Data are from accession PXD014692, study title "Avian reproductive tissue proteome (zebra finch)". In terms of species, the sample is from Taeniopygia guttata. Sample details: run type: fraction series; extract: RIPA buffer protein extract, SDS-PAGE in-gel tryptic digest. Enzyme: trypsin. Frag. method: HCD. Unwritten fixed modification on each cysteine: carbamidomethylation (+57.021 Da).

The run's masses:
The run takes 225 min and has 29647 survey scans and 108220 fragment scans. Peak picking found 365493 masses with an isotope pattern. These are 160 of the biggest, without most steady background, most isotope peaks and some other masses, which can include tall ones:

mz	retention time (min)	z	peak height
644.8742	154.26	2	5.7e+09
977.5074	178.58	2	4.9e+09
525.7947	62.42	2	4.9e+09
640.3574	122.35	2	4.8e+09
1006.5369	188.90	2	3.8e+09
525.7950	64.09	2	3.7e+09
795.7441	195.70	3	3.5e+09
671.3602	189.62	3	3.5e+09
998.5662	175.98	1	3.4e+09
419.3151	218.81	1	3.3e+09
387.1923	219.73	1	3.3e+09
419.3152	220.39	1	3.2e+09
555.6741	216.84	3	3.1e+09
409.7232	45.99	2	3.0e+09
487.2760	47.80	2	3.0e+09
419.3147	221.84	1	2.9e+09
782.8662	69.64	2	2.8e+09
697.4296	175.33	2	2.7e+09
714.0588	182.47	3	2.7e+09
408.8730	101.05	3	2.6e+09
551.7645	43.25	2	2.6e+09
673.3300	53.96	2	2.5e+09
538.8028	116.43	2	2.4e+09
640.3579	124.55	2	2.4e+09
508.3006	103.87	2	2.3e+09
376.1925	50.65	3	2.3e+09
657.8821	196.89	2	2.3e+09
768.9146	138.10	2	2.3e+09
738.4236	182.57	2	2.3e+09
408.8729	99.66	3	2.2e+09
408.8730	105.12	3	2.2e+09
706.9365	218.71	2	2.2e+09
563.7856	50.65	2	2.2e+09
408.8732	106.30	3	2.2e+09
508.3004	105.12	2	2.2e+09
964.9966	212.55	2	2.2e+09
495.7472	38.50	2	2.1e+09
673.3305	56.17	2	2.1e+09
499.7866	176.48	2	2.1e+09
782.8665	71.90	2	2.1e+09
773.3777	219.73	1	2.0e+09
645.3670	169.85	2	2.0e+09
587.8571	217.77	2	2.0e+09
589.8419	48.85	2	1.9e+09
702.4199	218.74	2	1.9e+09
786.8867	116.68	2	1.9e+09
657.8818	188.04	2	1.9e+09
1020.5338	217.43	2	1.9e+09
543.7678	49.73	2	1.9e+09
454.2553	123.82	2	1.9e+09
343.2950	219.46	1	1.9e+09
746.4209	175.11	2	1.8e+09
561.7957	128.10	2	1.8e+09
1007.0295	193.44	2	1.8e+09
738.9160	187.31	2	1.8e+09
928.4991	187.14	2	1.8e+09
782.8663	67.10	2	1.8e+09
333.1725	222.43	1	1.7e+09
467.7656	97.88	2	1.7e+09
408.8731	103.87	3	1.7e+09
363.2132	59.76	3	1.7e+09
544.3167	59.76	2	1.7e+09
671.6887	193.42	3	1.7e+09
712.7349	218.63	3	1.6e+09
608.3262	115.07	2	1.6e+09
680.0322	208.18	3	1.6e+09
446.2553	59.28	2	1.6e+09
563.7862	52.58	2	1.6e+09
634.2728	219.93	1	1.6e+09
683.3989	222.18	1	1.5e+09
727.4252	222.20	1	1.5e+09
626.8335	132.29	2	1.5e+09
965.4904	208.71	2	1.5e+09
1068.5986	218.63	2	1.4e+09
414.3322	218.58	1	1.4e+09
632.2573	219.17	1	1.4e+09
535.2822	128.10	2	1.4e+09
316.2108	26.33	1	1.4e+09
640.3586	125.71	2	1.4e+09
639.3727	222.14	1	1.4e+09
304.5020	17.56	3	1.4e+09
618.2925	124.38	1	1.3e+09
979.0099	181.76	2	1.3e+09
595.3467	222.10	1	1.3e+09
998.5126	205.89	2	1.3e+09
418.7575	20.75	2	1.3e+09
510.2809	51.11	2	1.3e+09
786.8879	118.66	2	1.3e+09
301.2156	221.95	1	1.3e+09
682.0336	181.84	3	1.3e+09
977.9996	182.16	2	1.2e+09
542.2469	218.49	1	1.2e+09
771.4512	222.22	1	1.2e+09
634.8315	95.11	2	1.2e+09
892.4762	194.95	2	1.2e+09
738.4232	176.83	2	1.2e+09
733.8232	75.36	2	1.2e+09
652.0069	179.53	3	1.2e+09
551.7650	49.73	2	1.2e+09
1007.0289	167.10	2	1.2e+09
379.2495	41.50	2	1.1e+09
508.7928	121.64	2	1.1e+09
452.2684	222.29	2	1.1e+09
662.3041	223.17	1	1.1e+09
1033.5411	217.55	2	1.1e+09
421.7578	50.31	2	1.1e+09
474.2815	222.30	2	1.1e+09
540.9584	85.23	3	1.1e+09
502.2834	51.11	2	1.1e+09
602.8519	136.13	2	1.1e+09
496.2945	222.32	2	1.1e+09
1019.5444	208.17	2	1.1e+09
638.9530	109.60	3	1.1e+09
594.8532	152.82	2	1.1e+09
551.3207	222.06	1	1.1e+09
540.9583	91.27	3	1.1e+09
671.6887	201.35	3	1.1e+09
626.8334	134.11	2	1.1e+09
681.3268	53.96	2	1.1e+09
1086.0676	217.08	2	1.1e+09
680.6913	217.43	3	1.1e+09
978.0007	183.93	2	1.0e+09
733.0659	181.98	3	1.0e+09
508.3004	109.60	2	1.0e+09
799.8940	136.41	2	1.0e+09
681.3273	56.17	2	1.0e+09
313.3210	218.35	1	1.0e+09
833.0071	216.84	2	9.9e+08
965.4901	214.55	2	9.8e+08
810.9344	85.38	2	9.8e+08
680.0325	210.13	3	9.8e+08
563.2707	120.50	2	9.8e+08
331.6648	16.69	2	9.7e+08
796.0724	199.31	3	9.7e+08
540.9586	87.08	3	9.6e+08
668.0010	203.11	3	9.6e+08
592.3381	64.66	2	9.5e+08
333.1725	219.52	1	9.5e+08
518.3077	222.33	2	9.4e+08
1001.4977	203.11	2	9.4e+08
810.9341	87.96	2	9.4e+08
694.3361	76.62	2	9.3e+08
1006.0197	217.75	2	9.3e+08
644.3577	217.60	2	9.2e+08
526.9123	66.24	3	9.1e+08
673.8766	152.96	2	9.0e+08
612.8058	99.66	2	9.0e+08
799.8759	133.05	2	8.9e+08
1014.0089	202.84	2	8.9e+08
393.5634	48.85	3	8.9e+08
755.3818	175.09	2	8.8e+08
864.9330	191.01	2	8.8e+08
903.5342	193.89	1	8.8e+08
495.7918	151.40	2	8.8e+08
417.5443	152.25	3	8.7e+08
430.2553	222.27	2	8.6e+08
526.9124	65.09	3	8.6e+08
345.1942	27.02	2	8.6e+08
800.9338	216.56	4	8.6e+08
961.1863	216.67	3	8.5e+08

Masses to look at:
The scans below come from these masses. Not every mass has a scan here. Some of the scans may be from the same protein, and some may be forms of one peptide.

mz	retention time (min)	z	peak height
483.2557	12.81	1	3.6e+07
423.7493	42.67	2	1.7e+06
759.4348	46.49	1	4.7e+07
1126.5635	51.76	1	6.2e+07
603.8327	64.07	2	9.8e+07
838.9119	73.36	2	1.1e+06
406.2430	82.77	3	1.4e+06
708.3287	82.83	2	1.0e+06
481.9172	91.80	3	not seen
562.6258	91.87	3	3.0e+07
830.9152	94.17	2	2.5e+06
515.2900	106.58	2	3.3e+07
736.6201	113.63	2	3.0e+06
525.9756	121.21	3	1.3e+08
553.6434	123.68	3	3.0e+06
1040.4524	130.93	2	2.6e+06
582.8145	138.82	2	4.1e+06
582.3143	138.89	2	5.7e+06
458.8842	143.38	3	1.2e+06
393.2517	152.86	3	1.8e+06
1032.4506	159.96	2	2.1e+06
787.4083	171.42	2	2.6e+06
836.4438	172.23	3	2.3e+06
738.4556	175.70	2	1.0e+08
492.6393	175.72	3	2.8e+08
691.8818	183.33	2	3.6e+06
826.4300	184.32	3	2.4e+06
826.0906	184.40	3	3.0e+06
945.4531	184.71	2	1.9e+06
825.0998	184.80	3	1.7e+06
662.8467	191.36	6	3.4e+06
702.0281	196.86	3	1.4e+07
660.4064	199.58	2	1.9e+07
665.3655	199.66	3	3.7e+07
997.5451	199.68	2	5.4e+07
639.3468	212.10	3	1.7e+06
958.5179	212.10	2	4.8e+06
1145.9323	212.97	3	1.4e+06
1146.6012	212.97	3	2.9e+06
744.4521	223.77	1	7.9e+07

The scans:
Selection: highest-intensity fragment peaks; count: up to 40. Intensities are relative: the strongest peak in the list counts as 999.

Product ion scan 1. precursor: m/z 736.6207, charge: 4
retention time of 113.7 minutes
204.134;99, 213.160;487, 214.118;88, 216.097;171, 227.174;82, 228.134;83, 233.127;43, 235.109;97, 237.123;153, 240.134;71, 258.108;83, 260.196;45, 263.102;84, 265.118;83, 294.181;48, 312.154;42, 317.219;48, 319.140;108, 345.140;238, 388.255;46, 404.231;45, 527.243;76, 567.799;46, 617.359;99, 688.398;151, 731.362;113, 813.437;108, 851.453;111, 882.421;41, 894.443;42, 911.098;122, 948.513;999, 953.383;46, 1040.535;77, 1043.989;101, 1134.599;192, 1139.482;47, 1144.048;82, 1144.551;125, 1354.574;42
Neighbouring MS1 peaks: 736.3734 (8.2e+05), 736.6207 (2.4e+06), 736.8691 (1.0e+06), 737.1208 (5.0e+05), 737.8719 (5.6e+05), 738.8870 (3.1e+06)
Sequences that fit:
#1 VLSGAEVTVGHEEEEGGKWPYAGTAGAIK via the M+1 peak | 0.90
From: Glutamine amidotransferase class 1 domain containing 3 (GATD3, A0A674HGA9)
Ions assigned: 213.160 b2, 216.097 SGA internal, 235.109 YA internal, 258.108 GAE internal, 260.196 y2, 345.140 SGAE internal, 388.255 y4, 567.799 y11^2, 617.359 y7, 688.398 y8, 851.453 y9, 882.421 y17^2, 948.513 y10, 1043.989 y20^2, 1134.599 y11, 1144.048 y22^2, 1144.551 y22^2 isotope

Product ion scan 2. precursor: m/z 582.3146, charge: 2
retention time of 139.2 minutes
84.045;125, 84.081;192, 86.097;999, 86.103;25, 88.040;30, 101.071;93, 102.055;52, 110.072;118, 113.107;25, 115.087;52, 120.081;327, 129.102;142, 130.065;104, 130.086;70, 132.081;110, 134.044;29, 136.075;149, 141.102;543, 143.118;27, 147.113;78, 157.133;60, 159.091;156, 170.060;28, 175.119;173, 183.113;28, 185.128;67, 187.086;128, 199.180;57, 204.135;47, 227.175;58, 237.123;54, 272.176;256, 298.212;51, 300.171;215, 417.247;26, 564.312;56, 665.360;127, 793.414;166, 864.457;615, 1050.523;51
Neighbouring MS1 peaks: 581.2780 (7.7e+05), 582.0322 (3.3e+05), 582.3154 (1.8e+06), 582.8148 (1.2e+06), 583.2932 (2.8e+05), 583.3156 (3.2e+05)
Sequences that fit:
#1 LWAQTFLER | 0.99
From: Integrin subunit alpha 8 (ITGA8, H0YSX9)
Ions assigned: 84.045 imm(E-H2O), 86.097 imm(L/I), 101.071 imm(Q), 102.055 imm(E), 120.081 imm(F), 159.091 imm(W), 175.119 y1, 272.176 a2, 300.171 b2, 417.247 y3, 564.312 y4, 665.360 y5, 793.414 y6, 864.457 y7, 1050.523 y8

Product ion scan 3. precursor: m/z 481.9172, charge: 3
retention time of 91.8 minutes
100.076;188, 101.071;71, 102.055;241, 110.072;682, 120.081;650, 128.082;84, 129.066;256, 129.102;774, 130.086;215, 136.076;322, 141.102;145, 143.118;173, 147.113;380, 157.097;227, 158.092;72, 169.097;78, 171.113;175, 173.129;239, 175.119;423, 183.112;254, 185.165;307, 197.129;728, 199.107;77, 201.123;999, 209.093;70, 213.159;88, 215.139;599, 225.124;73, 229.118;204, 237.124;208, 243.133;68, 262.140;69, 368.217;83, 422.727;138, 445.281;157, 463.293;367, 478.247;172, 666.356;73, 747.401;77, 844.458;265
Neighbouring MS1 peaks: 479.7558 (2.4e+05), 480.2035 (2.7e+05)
Sequences that fit:
#1 EIDIEPTDKVER | 0.70
From: Ubiquitin-like protein NEDD8 (LOC121468783, A0A674H9M7), if the peptide is right
Ions assigned: 102.055 a1, 158.092 y1-NH3, 175.119 y1, 215.139 a2, 225.124 b2-H2O, 243.133 b2, 422.727 y7^2, 478.247 y8-H2O^2, 747.401 y6, 844.458 y7

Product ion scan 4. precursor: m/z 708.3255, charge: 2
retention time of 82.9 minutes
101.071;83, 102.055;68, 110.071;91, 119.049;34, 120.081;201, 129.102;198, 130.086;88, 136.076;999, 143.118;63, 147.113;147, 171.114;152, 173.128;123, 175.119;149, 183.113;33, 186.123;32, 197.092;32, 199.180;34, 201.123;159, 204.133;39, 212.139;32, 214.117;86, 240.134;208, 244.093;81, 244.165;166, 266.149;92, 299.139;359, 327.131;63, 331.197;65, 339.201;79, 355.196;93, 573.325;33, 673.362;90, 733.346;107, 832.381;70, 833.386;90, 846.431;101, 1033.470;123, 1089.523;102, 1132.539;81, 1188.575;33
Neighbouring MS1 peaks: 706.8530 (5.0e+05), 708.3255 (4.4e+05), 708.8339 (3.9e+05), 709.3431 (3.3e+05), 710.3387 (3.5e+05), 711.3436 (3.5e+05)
Sequences that fit:
#1 YYDQLCSIEPK | 0.90
From: Programmed cell death 6-interacting protein (PDCD6IP, H0YU13)
Ions assigned: 101.071 imm(Q), 102.055 imm(E), 129.102 y1-H2O, 130.086 y1-NH3, 136.076 imm(Y), 147.113 y1, 173.128 SI-CO internal, 183.113 SI-H2O internal, 201.123 SI internal, 244.093 DQ internal, 244.165 y2, 299.139 a2, 327.131 b2, 355.196 y3-H2O, 573.325 y5, 733.346 y6, 846.431 y7, 1089.523 y9

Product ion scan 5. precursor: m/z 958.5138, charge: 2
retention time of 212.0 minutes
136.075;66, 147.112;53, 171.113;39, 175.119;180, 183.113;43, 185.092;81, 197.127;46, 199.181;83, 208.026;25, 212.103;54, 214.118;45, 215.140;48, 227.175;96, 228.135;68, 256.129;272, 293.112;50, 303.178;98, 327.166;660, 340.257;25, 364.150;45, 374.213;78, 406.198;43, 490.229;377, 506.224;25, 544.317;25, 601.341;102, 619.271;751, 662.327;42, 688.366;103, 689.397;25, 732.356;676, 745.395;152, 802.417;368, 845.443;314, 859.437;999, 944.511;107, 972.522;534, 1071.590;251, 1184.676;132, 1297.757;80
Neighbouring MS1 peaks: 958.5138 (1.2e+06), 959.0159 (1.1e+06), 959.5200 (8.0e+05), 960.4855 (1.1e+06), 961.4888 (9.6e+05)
Sequences that fit:
#1 (ac)-AAAAYELLVLGGGSGGLAGAR | 0.99
From: Glutathione reductase (GSR, A0A674GBD3)
Ions assigned: 136.075 imm(Y), 171.113 LG internal, 175.119 y1, 185.092 b2, 199.181 LL-CO internal, 214.118 AAA internal, 227.175 LL internal, 228.135 a3, 256.129 b3, 293.112 YE internal, 303.178 y3, 327.166 b4, 364.150 AYE internal, 374.213 y4, 406.198 YEL internal, 490.229 b5, 544.317 y6, 601.341 y7, 619.271 b6, 688.366 y8, 732.356 b7, 745.395 y9, 802.417 y10, 845.443 b8, 859.437 y11, 944.511 b9, 972.522 y12, 1071.590 y13, 1184.676 y14, 1297.757 y15

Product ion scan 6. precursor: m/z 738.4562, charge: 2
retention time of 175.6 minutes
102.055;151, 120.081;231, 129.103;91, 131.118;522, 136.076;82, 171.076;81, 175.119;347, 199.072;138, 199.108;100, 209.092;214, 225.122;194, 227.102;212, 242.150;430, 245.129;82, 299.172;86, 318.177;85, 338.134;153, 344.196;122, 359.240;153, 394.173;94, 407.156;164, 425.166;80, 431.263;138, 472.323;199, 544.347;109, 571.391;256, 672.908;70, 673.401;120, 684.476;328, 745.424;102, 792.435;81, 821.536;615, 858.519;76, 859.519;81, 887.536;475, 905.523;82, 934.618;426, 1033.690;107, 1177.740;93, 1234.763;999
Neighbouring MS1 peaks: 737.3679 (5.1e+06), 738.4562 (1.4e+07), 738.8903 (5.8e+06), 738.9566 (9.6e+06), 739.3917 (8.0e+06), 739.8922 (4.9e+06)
Sequences that fit:
#1 IQGGSVLHLVLALR | 0.99
From: Ubiquitin-like protein NEDD8 (LOC121468783, A0A674H9M7)
Ions assigned: 175.119 y1, 225.122 b2-NH3, 242.150 b2, 299.172 b3, 359.240 y3, 472.323 y4, 571.391 y5, 672.908 y13-H2O^2, 673.401 y13-NH3^2, 684.476 y6, 792.435 b8, 821.536 y7, 905.523 b9, 934.618 y8, 1033.690 y9, 1177.740 y11, 1234.763 y12
Probably co-isolated: EPESFPFVILGNK (2+), giving 227.102 b2, 318.177 y3, 431.263 y4, 544.347 y5, 887.536 y8

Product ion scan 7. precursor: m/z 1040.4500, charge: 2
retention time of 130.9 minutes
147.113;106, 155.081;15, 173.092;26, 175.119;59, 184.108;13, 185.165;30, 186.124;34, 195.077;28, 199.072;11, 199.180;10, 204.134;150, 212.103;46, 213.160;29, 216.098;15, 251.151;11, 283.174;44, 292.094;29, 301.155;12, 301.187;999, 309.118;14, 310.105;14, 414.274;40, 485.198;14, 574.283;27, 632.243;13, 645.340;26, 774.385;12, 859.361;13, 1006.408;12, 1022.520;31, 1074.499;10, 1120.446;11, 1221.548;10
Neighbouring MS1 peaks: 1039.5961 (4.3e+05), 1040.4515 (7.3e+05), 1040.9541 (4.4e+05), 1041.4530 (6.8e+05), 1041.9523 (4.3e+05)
Sequences that fit:
#1 NPDGTM(ox)NLM(ox)NWECAIPGK | 0.99
From: Ubiquitin conjugating enzyme E2 I (UBE2I, H0ZH10)
Ions assigned: 147.113 y1, 155.081 PG internal, 184.108 a2, 186.124 y2-H2O, 195.077 b2-NH3, 204.134 y2, 212.103 b2, 301.187 y3, 309.118 b3-H2O, 310.105 b3-NH3, 414.274 y4, 485.198 b5, 632.243 b6, 645.340 y6, 774.385 y7, 859.361 b8, 1006.408 b9, 1074.499 y9, 1120.446 b10, 1221.548 y10

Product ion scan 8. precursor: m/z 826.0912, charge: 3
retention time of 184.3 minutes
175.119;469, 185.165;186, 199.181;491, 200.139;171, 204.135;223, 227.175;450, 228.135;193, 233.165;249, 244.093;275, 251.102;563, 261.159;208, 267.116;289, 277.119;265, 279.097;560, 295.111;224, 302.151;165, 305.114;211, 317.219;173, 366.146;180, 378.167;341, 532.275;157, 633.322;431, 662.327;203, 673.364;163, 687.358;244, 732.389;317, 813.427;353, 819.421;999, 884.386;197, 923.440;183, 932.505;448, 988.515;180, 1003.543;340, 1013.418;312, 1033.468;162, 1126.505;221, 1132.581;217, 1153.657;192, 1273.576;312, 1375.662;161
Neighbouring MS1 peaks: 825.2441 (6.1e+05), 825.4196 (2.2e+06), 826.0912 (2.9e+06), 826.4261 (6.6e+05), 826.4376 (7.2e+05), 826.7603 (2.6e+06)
Sequences that fit:
#1 FLTALAQDGAINEEAISVTELDR | 0.99
From: Programmed cell death 6-interacting protein (PDCD6IP, H0YU13)
Ions assigned: 175.119 y1, 233.165 a2, 244.093 DGA internal, 261.159 b2, 532.275 y4, 633.322 y5, 732.389 y6, 819.421 y7, 932.505 y8, 988.515 b10, 1003.543 y9, 1132.581 y10, 1375.662 y12

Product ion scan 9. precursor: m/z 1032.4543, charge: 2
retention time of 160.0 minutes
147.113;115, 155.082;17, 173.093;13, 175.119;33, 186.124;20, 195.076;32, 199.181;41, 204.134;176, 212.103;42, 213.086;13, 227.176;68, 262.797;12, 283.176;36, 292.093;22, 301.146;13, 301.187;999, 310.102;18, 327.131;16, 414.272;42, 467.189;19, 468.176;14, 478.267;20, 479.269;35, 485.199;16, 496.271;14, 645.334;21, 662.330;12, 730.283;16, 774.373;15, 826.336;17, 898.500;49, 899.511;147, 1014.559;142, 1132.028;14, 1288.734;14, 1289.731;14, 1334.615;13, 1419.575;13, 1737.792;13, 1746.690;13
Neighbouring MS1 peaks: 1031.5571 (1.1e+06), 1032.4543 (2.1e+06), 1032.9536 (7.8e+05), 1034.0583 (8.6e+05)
Against scan 7, this peptide measures about 15.99 Da lighter. Shared peaks include scan 7's b2, b5, y1, y2, y3, y4, y6 and y7.
Sequences that fit:
#1 NPDGTMNLM(ox)NWECAIPGK | 0.99
From: Ubiquitin conjugating enzyme E2 I (UBE2I, H0ZH10)
Ions assigned: 147.113 y1, 155.082 PG internal, 186.124 y2-H2O, 195.076 b2-NH3, 204.134 y2, 212.103 b2, 213.086 PD internal, 283.176 y3-H2O, 301.187 y3, 310.102 b3-NH3, 327.131 b3, 414.272 y4, 467.189 b5-H2O, 468.176 b5-NH3, 485.199 b5, 645.334 y6, 730.283 b7, 774.373 y7, 826.336 b8-NH3, 1334.615 y11, 1419.575 b12, 1737.792 y15, 1746.690 b15-NH3

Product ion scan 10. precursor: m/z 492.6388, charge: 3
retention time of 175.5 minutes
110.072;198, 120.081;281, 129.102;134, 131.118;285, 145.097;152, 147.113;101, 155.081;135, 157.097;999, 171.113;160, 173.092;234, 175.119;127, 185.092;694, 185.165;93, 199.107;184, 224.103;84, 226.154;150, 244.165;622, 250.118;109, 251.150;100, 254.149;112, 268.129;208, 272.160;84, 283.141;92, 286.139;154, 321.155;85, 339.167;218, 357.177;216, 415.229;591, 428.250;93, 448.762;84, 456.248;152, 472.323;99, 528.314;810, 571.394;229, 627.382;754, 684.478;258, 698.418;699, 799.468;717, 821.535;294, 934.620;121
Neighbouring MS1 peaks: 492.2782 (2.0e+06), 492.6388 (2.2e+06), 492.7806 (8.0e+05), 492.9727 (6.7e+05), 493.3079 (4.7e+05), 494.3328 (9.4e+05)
The same neutral mass as scan 6, in a different charge state and at about the same time. The peaks in common include that scan's y1, y4, y5, y6, y7 and y8.
Sequences that fit:
#1 IQGGSVLHLVLALR | 0.90
From: Ubiquitin-like protein NEDD8 (LOC121468783, A0A674H9M7)
Ions assigned: 110.072 imm(H), 175.119 y1, 339.167 b4-NH3, 472.323 y4, 571.394 y5, 684.478 y6, 821.535 y7, 934.620 y8

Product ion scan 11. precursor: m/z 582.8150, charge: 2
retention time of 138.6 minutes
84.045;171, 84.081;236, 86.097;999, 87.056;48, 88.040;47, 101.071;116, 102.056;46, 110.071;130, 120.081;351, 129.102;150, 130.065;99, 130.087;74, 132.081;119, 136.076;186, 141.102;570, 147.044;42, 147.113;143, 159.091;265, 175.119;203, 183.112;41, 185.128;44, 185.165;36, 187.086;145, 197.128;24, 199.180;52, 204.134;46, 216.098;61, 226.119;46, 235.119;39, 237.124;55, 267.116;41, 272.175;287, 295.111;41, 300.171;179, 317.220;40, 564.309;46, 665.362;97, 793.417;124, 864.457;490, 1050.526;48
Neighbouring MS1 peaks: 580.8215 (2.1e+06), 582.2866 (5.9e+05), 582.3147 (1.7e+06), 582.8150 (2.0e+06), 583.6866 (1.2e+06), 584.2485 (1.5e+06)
Sequences that fit:
#1 LWAQTFLER via the M+1 peak | 0.99
From: Integrin subunit alpha 8 (ITGA8, H0YSX9)
Ions assigned: 84.045 imm(E-H2O), 86.097 imm(L/I), 101.071 imm(Q), 102.056 imm(E), 120.081 imm(F), 159.091 imm(W), 175.119 y1, 272.175 a2, 300.171 b2, 564.309 y4, 665.362 y5, 793.417 y6, 864.457 y7

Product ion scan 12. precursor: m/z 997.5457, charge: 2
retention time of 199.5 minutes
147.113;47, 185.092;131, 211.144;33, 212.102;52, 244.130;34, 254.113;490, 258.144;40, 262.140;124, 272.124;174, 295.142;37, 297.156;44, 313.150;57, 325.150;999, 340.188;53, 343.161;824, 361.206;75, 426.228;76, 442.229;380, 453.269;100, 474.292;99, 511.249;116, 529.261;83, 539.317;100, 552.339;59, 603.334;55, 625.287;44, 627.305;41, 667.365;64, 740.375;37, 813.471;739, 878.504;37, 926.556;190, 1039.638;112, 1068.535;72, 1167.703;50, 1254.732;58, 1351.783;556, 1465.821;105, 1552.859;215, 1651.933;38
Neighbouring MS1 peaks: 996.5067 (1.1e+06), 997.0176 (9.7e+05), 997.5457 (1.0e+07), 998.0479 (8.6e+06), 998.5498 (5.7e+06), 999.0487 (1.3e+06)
Sequences that fit:
#1 (ac)-AASAVSNPSQLLPLELVDK | 0.99
From: U6 snRNA-associated Sm-like protein LSm5 (LSM5, B5G480)
Ions assigned: 147.113 y1, 185.092 b2, 211.144 LP internal, 212.102 NP internal, 244.130 a3, 254.113 b3-H2O, 258.144 SAV internal, 262.140 y2, 272.124 b3, 295.142 PSQ-H2O internal, 313.150 PSQ internal, 325.150 b4-H2O, 340.188 PLE internal, 343.161 b4, 361.206 y3, 442.229 b5, 453.269 LPLE internal, 474.292 y4, 511.249 b6-H2O, 529.261 b6, 539.317 PSQLL internal, 552.339 PLELV internal, 603.334 y5, 667.365 PLELVD internal, 813.471 y7, 926.556 y8, 1039.638 y9, 1068.535 b11, 1167.703 y10, 1254.732 y11, 1351.783 y12, 1465.821 y13, 1552.859 y14, 1651.933 y15

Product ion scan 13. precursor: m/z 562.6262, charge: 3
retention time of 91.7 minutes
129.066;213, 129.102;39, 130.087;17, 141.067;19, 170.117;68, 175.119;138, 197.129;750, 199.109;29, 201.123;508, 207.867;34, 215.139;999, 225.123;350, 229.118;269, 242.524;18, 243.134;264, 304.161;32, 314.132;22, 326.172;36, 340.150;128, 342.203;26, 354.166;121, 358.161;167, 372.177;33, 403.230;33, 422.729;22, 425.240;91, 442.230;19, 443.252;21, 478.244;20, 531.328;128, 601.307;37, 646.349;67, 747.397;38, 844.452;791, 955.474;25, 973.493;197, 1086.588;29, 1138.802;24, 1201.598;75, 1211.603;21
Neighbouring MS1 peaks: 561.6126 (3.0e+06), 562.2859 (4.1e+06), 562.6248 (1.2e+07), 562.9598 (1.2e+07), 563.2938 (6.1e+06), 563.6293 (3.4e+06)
Sequences that fit:
#1 EIEIDIEPTDKVER | 0.99
From: Ubiquitin-like protein NEDD8 (LOC121468783, A0A674H9M7)
Ions assigned: 175.119 y1, 199.109 PT internal, 201.123 ID-CO internal, 215.139 a2, 225.123 b2-H2O, 229.118 ID internal, 243.134 b2, 304.161 y2, 340.150 EID-H2O internal, 342.203 IDI internal, 354.166 b3-H2O, 358.161 EID internal, 372.177 b3, 403.230 y3, 422.729 y7^2, 442.230 PTDK internal, 478.244 y8-H2O^2, 531.328 y4, 601.307 y10^2, 646.349 y5, 747.397 y6, 844.452 y7, 955.474 y8-H2O, 973.493 y8, 1086.588 y9, 1201.598 y10

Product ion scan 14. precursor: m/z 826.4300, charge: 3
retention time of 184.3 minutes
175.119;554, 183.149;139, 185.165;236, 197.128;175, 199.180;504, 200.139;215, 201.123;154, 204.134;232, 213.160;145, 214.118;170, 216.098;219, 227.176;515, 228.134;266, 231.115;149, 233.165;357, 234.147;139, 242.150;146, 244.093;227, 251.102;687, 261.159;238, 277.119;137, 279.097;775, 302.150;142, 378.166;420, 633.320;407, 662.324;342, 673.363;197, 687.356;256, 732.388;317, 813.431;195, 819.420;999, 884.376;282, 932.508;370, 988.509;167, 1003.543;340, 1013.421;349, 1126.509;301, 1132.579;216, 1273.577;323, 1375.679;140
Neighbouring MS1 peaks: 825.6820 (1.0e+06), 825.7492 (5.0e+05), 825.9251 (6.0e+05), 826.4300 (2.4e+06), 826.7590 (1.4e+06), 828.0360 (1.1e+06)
Sequences that fit:
#1 FLTALAQDGAINEEAISVTELDR via the M+1 peak | 0.90
From: Programmed cell death 6-interacting protein (PDCD6IP, H0YU13)
Ions assigned: 175.119 y1, 233.165 a2, 242.150 GAI internal, 244.093 DGA internal, 261.159 b2, 633.320 y5, 732.388 y6, 819.420 y7, 932.508 y8, 988.509 b10, 1003.543 y9, 1132.579 y10, 1375.679 y12

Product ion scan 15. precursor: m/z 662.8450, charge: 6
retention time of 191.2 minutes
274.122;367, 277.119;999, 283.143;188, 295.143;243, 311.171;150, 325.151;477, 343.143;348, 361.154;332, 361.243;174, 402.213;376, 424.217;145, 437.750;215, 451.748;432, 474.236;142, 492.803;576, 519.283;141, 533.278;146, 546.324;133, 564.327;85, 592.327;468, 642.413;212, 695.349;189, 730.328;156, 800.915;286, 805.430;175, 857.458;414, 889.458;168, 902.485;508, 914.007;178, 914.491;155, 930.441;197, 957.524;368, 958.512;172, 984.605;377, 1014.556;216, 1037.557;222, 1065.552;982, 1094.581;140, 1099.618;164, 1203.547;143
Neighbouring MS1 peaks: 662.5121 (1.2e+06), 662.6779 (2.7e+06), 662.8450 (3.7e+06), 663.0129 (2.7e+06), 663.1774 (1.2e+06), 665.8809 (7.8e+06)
Sequences that fit:
#1 FEPPLFHPNVYPSGTVCLSILEEDKDWRPAITIK via the M+3 peak | 0.80
#2 FEPPLFHPN(deam)VYPSGTVCLSILEEDKDWRPAITIK via the M+2 peak | 0.10
Either deamidation, or the instrument picked a heavier isotope.
From: Ubiquitin conjugating enzyme E2 I (UBE2I, H0ZH10)
Ions assigned, taking the likeliest candidate: 277.119 b2, 311.171 PNV internal, 343.143 TVC-H2O internal, 361.154 TVC internal, 361.243 y3, 474.236 b8-H2O^2, 492.803 y8^2, 592.327 PPLFH internal, 642.413 y6, 800.915 y13^2, 857.458 y14^2, 914.007 y15^2, 957.524 y16^2, 984.605 y8, 1099.618 y9

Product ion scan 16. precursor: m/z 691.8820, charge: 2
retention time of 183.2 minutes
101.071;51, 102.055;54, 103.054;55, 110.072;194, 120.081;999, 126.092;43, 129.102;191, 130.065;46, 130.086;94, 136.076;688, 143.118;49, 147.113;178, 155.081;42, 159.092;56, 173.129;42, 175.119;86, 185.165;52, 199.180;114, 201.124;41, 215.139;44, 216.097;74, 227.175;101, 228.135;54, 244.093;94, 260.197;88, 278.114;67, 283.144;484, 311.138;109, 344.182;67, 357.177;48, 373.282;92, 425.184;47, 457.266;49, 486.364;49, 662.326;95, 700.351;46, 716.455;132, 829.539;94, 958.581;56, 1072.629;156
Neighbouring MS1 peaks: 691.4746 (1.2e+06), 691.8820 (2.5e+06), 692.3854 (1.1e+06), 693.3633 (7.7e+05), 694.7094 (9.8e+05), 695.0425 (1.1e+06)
Sequences that fit:
#1 FYNELTEILLK | 0.99
From: Programmed cell death 6-interacting protein (PDCD6IP, H0YU13)
Ions assigned: 102.055 imm(E), 120.081 imm(F), 129.102 y1-H2O, 130.086 y1-NH3, 136.076 imm(Y), 147.113 y1, 199.180 IL-CO internal, 215.139 LT internal, 216.097 NE-CO internal, 227.175 IL internal, 244.093 NE internal, 260.197 y2, 278.114 YN internal, 283.144 a2, 311.138 b2, 344.182 ELT internal, 357.177 NEL internal, 373.282 y3, 425.184 b3, 457.266 LTEI internal, 486.364 y4, 716.455 y6, 829.539 y7, 958.581 y8, 1072.629 y9

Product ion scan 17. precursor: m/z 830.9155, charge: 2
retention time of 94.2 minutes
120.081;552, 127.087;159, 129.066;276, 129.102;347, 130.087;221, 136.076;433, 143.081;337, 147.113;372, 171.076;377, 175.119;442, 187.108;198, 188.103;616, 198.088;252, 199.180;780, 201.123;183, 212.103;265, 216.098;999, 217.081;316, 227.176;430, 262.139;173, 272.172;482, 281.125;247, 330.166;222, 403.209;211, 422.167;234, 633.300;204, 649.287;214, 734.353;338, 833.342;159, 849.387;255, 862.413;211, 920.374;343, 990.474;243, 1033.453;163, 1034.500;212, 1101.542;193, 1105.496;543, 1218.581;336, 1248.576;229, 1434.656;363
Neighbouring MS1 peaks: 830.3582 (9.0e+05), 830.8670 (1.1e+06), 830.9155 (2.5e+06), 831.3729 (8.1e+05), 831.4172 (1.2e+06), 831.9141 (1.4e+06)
Sequences that fit:
#1 LLSELDQQTTEMPR | 0.99
From: Double-stranded RNA-binding protein Staufen homolog 1 (STAU1, A0A674G8I8)
Ions assigned: 175.119 y1, 199.180 a2, 227.176 b2, 272.172 y2, 330.166 LSE internal, 403.209 y3, 633.300 y5, 734.353 y6, 862.413 y7, 990.474 y8, 1105.496 y9, 1218.581 y10, 1434.656 y12

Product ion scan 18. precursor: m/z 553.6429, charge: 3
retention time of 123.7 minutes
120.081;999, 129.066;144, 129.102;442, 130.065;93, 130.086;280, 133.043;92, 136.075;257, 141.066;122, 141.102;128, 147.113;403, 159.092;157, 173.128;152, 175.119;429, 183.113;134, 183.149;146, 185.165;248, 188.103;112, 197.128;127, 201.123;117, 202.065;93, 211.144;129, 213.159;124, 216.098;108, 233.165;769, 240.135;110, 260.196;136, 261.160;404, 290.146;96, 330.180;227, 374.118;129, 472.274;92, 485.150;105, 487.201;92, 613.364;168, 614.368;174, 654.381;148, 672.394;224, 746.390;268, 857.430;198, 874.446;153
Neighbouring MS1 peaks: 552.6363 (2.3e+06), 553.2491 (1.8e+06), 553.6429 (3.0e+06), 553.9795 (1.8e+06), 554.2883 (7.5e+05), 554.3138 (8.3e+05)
Sequences that fit:
#1 KLTELSLQDEELLK | 0.90
From: Mitochondrial import inner membrane translocase subunit (TIMM10, A0A674G9W8)
Ions assigned: 129.102 y1-H2O, 130.086 y1-NH3, 147.113 y1, 260.196 y2, 374.118 DEE internal, 472.274 b4, 487.201 DEEL internal, 654.381 b6-H2O, 672.394 b6, 746.390 y6, 857.430 y7-NH3, 874.446 y7

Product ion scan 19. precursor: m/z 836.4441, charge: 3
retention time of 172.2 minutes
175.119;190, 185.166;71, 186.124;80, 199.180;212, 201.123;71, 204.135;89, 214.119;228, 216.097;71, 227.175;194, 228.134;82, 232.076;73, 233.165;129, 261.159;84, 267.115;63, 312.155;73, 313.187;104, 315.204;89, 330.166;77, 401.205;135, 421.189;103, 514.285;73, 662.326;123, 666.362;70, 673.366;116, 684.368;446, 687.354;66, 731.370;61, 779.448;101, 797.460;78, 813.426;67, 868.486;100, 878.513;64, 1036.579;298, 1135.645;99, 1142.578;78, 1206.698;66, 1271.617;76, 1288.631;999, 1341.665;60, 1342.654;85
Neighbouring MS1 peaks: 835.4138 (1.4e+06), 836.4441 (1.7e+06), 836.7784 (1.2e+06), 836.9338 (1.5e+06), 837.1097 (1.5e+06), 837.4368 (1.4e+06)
Sequences that fit:
#1 DTIALLCKPEAELNAAIPSANPAK | 0.90
From: Programmed cell death 6-interacting protein (PDCD6IP, H0YU13)
Ions assigned: 201.123 y2-NH3, 312.155 b3-H2O, 315.204 y3, 330.166 b3, 401.205 b4, 514.285 b5, 662.326 b12-H2O^2, 666.362 y7-H2O, 684.368 y7, 779.448 y8-H2O, 797.460 y8, 868.486 y9, 1341.665 b12

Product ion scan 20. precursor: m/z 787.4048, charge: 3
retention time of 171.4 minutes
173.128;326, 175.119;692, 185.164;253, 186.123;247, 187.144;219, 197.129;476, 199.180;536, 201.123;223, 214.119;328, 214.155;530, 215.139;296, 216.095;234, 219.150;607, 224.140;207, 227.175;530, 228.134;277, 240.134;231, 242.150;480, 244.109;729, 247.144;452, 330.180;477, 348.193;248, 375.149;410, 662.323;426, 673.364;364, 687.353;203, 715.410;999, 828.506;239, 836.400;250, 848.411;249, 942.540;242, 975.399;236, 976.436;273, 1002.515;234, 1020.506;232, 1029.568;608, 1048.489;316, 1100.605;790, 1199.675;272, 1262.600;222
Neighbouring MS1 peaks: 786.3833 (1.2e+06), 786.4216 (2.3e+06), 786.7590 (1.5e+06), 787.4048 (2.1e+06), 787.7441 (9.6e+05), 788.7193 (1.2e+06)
Sequences that fit:
#1 VFTVQLTLGDQHWEAEGTSIK via the M+1 peak | 0.60
From: Double-stranded RNA-binding protein Staufen homolog 1 (STAU1, A0A674G8I8), if the peptide is right
Ions assigned: 219.150 a2, 247.144 b2, 330.180 b3-H2O, 348.193 b3, 836.400 y15^2, 942.540 b9-NH3, 1020.506 y9

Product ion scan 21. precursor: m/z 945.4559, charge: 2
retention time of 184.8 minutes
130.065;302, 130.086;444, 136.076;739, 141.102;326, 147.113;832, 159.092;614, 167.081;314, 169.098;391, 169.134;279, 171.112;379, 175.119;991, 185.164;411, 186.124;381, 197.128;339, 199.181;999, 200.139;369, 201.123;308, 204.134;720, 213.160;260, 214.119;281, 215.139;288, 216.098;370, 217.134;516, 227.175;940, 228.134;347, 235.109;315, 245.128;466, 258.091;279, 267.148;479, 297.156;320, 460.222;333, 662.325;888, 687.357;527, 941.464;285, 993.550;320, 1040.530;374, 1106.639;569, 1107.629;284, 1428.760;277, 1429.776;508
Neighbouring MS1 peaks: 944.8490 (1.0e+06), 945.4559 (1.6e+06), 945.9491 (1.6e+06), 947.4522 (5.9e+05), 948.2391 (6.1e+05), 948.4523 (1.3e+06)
Sequences that fit:
#1 FPFSENQVCVTFTWK | 0.90
From: Programmed cell death 6-interacting protein (PDCD6IP, H0YU13)
Ions assigned: 130.086 y1-NH3, 147.113 y1, 159.092 imm(W), 217.134 a2, 245.128 b2, 941.464 y7, 1040.530 y8

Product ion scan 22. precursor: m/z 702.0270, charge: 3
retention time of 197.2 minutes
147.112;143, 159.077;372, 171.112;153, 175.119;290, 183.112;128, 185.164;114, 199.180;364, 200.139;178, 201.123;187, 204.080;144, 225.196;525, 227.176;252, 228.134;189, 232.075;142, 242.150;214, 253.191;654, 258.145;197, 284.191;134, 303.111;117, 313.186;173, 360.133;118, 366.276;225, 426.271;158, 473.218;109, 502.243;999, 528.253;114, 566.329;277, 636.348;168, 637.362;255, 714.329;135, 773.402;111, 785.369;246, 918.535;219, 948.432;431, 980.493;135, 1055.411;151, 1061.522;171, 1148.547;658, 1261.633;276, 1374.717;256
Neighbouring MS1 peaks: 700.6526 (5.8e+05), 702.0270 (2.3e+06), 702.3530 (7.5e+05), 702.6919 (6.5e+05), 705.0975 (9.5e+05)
Sequences that fit:
#1 SAVCAAGILLSLYACHLER | 0.99
From: vitamin-K-epoxide reductase (warfarin-sensitive) (VKORC1L1, H0Z4C1)
Ions assigned: 159.077 b2, 175.119 y1, 242.150 AGI internal, 258.145 b3, 303.111 CAA internal, 313.186 AAGI internal, 360.133 CAAG internal, 714.329 y5, 785.369 y6, 948.432 y7, 1061.522 y8, 1148.547 y9, 1261.633 y10, 1374.717 y11

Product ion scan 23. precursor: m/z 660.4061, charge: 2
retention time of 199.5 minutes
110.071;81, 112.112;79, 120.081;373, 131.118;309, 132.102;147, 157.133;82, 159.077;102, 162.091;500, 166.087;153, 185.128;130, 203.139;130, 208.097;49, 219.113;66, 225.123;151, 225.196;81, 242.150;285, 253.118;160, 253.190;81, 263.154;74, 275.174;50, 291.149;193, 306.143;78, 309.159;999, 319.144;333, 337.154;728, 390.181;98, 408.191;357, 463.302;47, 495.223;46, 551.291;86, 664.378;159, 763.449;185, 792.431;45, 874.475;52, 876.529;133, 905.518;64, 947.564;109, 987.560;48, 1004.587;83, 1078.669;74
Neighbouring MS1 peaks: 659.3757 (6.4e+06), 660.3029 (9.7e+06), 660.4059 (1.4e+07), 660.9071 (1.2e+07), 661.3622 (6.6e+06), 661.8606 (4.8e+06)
Against scan 6, this peptide measures about 156.10 Da lighter. Shared peaks include scan 6's b2, b8 and b9. Shifted by that mass: that scan's y3 to 203.139 (y2 here), y12 to 1078.669 (y11 here).
Sequences that fit:
#1 IQGGSVLHLVLAL | 0.99
From: Ubiquitin-like protein NEDD8 (LOC121468783, A0A674H9M7)
Ions assigned: 110.071 imm(H), 132.102 y1, 185.128 y2-H2O, 203.139 y2, 225.123 b2-NH3, 242.150 b2, 792.431 b8, 905.518 b9, 987.560 b10-NH3, 1004.587 b10, 1078.669 y11

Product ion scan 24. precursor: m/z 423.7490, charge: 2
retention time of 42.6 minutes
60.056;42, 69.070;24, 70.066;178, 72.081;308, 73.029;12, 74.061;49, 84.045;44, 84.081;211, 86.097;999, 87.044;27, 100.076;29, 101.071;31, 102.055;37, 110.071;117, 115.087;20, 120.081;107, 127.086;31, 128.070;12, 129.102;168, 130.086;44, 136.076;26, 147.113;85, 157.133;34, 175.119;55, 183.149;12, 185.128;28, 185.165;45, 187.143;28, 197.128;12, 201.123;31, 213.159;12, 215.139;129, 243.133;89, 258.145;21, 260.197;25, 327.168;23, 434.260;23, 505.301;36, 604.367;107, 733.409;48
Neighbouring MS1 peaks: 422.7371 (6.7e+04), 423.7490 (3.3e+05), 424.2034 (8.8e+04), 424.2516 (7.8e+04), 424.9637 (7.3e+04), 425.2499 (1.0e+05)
Sequences that fit:
#1 IEVASSIK | 0.99
From: Calcium-transporting ATPase (ATP2A2, H0Z5X4)
Ions assigned: 72.081 imm(V), 84.045 imm(E-H2O), 84.081 imm(K-NH3), 86.097 imm(L/I), 102.055 imm(E), 129.102 y1-H2O, 130.086 y1-NH3, 147.113 y1, 201.123 SI internal, 215.139 a2, 243.133 b2, 258.145 VAS internal, 260.197 y2, 434.260 y4, 505.301 y5, 604.367 y6, 733.409 y7

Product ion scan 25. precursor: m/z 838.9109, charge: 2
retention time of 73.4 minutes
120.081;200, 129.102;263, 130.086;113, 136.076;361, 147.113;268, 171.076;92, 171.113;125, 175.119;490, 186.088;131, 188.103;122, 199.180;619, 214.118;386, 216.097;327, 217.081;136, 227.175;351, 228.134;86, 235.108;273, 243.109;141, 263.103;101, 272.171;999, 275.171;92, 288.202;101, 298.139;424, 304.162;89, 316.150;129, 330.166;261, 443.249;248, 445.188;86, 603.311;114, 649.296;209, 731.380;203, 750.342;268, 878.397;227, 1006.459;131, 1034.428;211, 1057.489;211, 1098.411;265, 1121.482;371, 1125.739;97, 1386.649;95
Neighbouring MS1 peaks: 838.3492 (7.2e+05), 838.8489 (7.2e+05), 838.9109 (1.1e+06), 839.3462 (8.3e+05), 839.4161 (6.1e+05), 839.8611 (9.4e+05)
Relative to scan 17, this peptide measures about 15.99 Da heavier. Shared peaks include scan 17's b2, y1 and y2. Shifted by that mass: that scan's y5 to 649.296, y6 to 750.342, y7 to 878.397, y8 to 1006.459, y9 to 1121.482.
Sequences that fit:
#1 LLSELDQQTTEM(ox)PR | 0.99
From: Double-stranded RNA-binding protein Staufen homolog 1 (STAU1, A0A674G8I8)
Ions assigned: 175.119 y1, 199.180 a2, 217.081 SE internal, 227.175 b2, 272.171 y2, 330.166 LSE internal, 443.249 b4, 445.188 SELD internal, 649.296 y5, 750.342 y6, 878.397 y7, 1006.459 y8, 1057.489 y9-CH4SO, 1121.482 y9, 1386.649 y12-CH4SO

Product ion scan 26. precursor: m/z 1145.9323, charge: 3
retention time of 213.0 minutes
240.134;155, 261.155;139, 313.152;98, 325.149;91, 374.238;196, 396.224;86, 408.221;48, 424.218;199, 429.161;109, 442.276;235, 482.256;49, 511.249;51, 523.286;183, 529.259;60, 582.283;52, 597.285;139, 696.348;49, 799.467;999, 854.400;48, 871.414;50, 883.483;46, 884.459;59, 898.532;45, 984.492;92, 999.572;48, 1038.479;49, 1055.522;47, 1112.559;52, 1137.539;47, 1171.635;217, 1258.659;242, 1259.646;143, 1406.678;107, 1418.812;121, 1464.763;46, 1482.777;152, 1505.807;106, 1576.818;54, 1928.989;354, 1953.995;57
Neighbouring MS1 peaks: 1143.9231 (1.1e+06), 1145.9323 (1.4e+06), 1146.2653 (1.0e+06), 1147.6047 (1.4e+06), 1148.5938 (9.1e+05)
Sequences that fit:
#1 EATNLAN(deam)GVLASLNLPAAIEDVSGDTVPQSILNK | 0.85
From: Programmed cell death 6-interacting protein (PDCD6IP, H0YU13)
Ions assigned: 240.134 PAA internal, 261.155 y2, 313.152 PQS internal, 374.238 y3, 396.224 NLPA internal, 482.256 PAAIE internal, 511.249 b5-H2O, 529.259 b5, 582.283 b6-H2O, 597.285 PAAIED internal, 799.467 y7, 854.400 b9-NH3, 871.414 b9, 884.459 y17-H2O^2, 898.532 y8, 984.492 b10, 999.572 y9, 1055.522 b11, 1171.635 y11, 1258.659 y12, 1464.763 b15-H2O, 1482.777 b15, 1953.995 y19

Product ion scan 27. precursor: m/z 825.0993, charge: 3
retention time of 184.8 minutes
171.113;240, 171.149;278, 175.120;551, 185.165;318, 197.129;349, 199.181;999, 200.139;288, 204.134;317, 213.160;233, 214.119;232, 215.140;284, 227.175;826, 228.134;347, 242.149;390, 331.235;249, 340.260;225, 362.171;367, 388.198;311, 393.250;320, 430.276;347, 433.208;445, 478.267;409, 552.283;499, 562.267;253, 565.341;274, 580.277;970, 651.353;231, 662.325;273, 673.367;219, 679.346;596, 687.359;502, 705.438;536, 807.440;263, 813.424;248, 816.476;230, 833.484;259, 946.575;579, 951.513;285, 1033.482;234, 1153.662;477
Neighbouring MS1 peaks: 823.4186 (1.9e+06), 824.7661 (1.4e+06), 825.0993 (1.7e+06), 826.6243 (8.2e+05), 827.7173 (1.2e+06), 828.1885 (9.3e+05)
Sequences that fit:
#1 VVGLHM(ox)QGLGCDEILQGFAVAIK via the M+2 peak | 0.55
From: Glutathione reductase (GSR, A0A674GBD3), if the peptide is right
Ions assigned: 171.149 a2, 331.235 y3, 705.438 y7, 816.476 y8-NH3, 833.484 y8, 946.575 y9, 951.513 b9

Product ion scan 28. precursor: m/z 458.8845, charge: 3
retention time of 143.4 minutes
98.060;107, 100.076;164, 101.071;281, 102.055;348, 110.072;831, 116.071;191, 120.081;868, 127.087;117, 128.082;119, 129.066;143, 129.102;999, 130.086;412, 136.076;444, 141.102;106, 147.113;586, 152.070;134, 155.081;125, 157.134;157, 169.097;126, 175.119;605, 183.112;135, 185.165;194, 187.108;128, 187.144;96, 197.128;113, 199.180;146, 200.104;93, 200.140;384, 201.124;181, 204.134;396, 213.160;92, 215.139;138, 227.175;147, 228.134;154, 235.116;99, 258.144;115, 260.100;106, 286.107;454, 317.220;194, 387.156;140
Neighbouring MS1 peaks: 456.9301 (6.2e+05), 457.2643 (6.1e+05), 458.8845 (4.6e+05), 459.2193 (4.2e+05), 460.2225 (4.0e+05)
Sequences that fit: no confident match

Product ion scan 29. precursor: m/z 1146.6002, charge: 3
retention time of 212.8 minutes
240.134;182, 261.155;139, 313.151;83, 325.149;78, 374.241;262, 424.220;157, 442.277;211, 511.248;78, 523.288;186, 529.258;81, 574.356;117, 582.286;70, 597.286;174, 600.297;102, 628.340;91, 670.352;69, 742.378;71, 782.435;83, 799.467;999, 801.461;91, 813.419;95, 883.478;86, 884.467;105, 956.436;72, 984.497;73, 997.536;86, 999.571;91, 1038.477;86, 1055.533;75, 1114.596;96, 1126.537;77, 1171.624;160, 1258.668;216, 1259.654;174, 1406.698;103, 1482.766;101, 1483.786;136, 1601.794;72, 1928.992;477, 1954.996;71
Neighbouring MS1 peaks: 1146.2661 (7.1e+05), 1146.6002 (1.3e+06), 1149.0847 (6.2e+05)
Sequences that fit:
#1 EATNLAN(deam)GVLASLNLPAAIEDVSGDTVPQSILNK via the M+2 peak | 0.90
From: Programmed cell death 6-interacting protein (PDCD6IP, H0YU13)
Ions assigned: 240.134 PAA internal, 261.155 y2, 313.151 PQS internal, 374.241 y3, 511.248 b5-H2O, 529.258 b5, 574.356 y5, 582.286 b6-H2O, 597.286 PAAIED internal, 600.297 b6, 670.352 y13-H2O^2, 782.435 y7-NH3, 799.467 y7, 884.467 y17-H2O^2, 984.497 b10, 999.571 y9, 1055.533 b11, 1114.596 y10, 1171.624 y11, 1258.668 y12, 1482.766 b15, 1601.794 y15

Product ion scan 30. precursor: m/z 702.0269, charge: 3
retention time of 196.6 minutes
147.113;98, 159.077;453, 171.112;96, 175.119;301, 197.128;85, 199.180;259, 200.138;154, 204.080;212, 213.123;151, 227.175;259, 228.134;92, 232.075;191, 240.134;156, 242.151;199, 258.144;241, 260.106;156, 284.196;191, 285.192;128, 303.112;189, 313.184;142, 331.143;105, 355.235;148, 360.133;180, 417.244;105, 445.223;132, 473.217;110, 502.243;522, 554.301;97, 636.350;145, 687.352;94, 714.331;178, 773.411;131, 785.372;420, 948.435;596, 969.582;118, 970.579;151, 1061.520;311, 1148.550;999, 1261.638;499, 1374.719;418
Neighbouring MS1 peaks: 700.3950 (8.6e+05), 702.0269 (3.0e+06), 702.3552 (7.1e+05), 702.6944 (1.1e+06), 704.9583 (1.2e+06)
Same precursor as scan 22. Shared peaks include that scan's y1, y5, y6, y7, y8, y9, y10 and y11.
Sequences that fit:
#1 SAVCAAGILLSLYACHLER | 0.99
From: vitamin-K-epoxide reductase (warfarin-sensitive) (VKORC1L1, H0Z4C1)
Ions assigned: 159.077 b2, 171.112 AV internal, 175.119 y1, 199.180 IL-CO internal, 204.080 CA-CO internal, 227.175 IL internal, 232.075 CA internal, 240.134 b3-H2O, 242.151 AGI internal, 258.144 b3, 260.106 VC internal, 284.196 GIL internal, 303.112 CAA internal, 313.184 AAGI internal, 331.143 AVC internal, 355.235 AGIL internal, 360.133 CAAG internal, 417.244 y3, 554.301 y4, 714.331 y5, 785.372 y6, 948.435 y7, 1061.520 y8, 1148.550 y9, 1261.638 y10, 1374.719 y11

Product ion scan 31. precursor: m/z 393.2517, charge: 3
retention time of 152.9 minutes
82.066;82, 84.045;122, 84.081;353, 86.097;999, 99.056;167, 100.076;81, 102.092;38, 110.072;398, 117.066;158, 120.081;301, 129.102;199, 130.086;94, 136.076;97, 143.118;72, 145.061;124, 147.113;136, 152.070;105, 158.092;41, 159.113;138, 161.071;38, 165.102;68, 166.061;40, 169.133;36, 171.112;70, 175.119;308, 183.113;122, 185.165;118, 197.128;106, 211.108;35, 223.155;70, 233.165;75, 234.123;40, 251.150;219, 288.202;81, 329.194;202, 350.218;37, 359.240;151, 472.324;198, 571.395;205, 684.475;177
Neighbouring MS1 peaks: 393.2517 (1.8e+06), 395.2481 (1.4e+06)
Compared with scan 10, this peptide measures about 298.16 Da lighter. Shared peaks include that scan's y1, y4, y5 and y6.
Sequences that fit:
#1 GSVLHLVLALR | 0.99
From: Ubiquitin-like protein NEDD8 (LOC121468783, A0A674H9M7)
Ions assigned: 86.097 imm(L/I), 110.072 imm(H), 117.066 a2, 145.061 b2, 158.092 y1-NH3, 175.119 y1, 223.155 LH-CO internal, 251.150 LH internal, 288.202 y2, 350.218 VLH internal, 359.240 y3, 472.324 y4, 571.395 y5, 684.475 y6

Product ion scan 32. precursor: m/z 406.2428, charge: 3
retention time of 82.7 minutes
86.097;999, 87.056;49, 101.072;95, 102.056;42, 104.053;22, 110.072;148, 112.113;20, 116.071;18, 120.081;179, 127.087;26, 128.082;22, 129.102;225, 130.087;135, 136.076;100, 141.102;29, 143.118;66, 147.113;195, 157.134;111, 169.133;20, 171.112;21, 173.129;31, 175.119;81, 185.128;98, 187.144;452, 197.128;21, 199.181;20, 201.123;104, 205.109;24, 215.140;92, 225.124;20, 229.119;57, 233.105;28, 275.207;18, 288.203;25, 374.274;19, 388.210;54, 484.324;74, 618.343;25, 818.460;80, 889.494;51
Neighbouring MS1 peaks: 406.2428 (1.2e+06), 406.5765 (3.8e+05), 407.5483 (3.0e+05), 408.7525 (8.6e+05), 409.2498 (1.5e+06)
Sequences that fit:
#1 TLLASLDEVKK | 0.99
From: Programmed cell death 6-interacting protein (PDCD6IP, H0YU13)
Ions assigned: 86.097 imm(L/I), 102.056 imm(E), 129.102 y1-H2O, 130.087 y1-NH3, 147.113 y1, 157.134 LA-CO internal, 173.129 SL-CO internal, 185.128 LA internal, 187.144 a2, 197.128 b2-H2O, 201.123 SL internal, 215.140 b2, 229.119 LD internal, 275.207 y2, 374.274 y3, 618.343 y5, 818.460 y7, 889.494 y8

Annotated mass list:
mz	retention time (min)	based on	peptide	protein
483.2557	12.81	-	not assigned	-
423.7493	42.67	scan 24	IEVASSIK	ATP2A2
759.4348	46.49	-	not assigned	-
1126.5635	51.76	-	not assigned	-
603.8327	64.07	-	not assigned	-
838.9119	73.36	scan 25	LLSELDQQTTEM(ox)PR	STAU1
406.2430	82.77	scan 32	TLLASLDEVKK	PDCD6IP
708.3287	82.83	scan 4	YYDQLCSIEPK	PDCD6IP
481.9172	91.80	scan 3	EIDIEPTDKVER (uncertain)	Ubiquitin-like protein NEDD8 (A0A674H9M7), if the peptide is right
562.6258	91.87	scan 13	EIEIDIEPTDKVER	Ubiquitin-like protein NEDD8 (A0A674H9M7)
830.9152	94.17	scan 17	LLSELDQQTTEMPR	STAU1
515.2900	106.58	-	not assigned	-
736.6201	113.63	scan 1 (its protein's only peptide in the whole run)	VLSGAEVTVGHEEEEGGKWPYAGTAGAIK via the M+1 peak	GATD3 (rests on one peptide)
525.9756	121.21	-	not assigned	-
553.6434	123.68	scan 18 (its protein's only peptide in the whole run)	KLTELSLQDEELLK	TIMM10 (rests on one peptide)
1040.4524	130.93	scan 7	NPDGTM(ox)NLM(ox)NWECAIPGK	UBE2I
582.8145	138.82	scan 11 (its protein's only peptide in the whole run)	LWAQTFLER via the M+1 peak	ITGA8 (rests on one peptide)
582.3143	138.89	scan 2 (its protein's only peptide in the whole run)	LWAQTFLER	ITGA8 (rests on one peptide)
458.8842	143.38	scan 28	not assigned	-
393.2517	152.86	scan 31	GSVLHLVLALR	Ubiquitin-like protein NEDD8 (A0A674H9M7)
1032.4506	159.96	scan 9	NPDGTMNLM(ox)NWECAIPGK	UBE2I
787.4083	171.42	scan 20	VFTVQLTLGDQHWEAEGTSIK via the M+1 peak (uncertain)	STAU1, if the peptide is right
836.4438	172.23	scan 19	DTIALLCKPEAELNAAIPSANPAK	PDCD6IP
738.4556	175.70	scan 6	IQGGSVLHLVLALR	Ubiquitin-like protein NEDD8 (A0A674H9M7)
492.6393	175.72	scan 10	IQGGSVLHLVLALR	Ubiquitin-like protein NEDD8 (A0A674H9M7)
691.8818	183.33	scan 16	FYNELTEILLK	PDCD6IP
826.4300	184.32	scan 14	FLTALAQDGAINEEAISVTELDR via the M+1 peak	PDCD6IP
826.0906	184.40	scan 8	FLTALAQDGAINEEAISVTELDR	PDCD6IP
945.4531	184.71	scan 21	FPFSENQVCVTFTWK	PDCD6IP
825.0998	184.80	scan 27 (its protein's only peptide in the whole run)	VVGLHM(ox)QGLGCDEILQGFAVAIK via the M+2 peak (uncertain)	GSR, if the peptide is right (rests on one peptide)
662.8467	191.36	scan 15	FEPPLFHPNVYPSGTVCLSILEEDKDWRPAITIK via the M+3 peak (uncertain)	UBE2I
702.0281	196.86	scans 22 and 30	SAVCAAGILLSLYACHLER	VKORC1L1
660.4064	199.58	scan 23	IQGGSVLHLVLAL	Ubiquitin-like protein NEDD8 (A0A674H9M7)
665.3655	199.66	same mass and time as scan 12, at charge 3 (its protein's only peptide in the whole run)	(ac)-AASAVSNPSQLLPLELVDK	LSM5 (rests on one peptide)
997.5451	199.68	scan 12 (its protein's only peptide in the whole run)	(ac)-AASAVSNPSQLLPLELVDK	LSM5 (rests on one peptide)
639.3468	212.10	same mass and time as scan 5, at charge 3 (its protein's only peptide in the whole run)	(ac)-AAAAYELLVLGGGSGGLAGAR	GSR (rests on one peptide)
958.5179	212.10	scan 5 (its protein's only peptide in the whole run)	(ac)-AAAAYELLVLGGGSGGLAGAR	GSR (rests on one peptide)
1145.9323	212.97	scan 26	EATNLAN(deam)GVLASLNLPAAIEDVSGDTVPQSILNK	PDCD6IP
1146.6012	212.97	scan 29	EATNLAN(deam)GVLASLNLPAAIEDVSGDTVPQSILNK via the M+2 peak	PDCD6IP
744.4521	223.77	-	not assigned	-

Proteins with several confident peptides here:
- Scans 4, 8, 14, 16, 19, 21, 26, 29 and 32: 7 peptides of Programmed cell death 6-interacting protein (PDCD6IP, H0YU13). These scans cover residues 70-95, 391-424, 522-545, 558-568, 588-610 and 680-690 of its 878 residues.
- Scans 6, 10, 13, 23 and 31: 4 peptides of Ubiquitin-like protein NEDD8 (LOC121468783, A0A674H9M7). These scans cover residues 12-25 and 61-74 of its 80 residues. Scan 3 may belong here too.
- Scans 7, 9 and 15: 2 peptides of Ubiquitin conjugating enzyme E2 I (UBE2I, H0ZH10). These scans cover residues 31-48 and 77-110 of its 158 residues.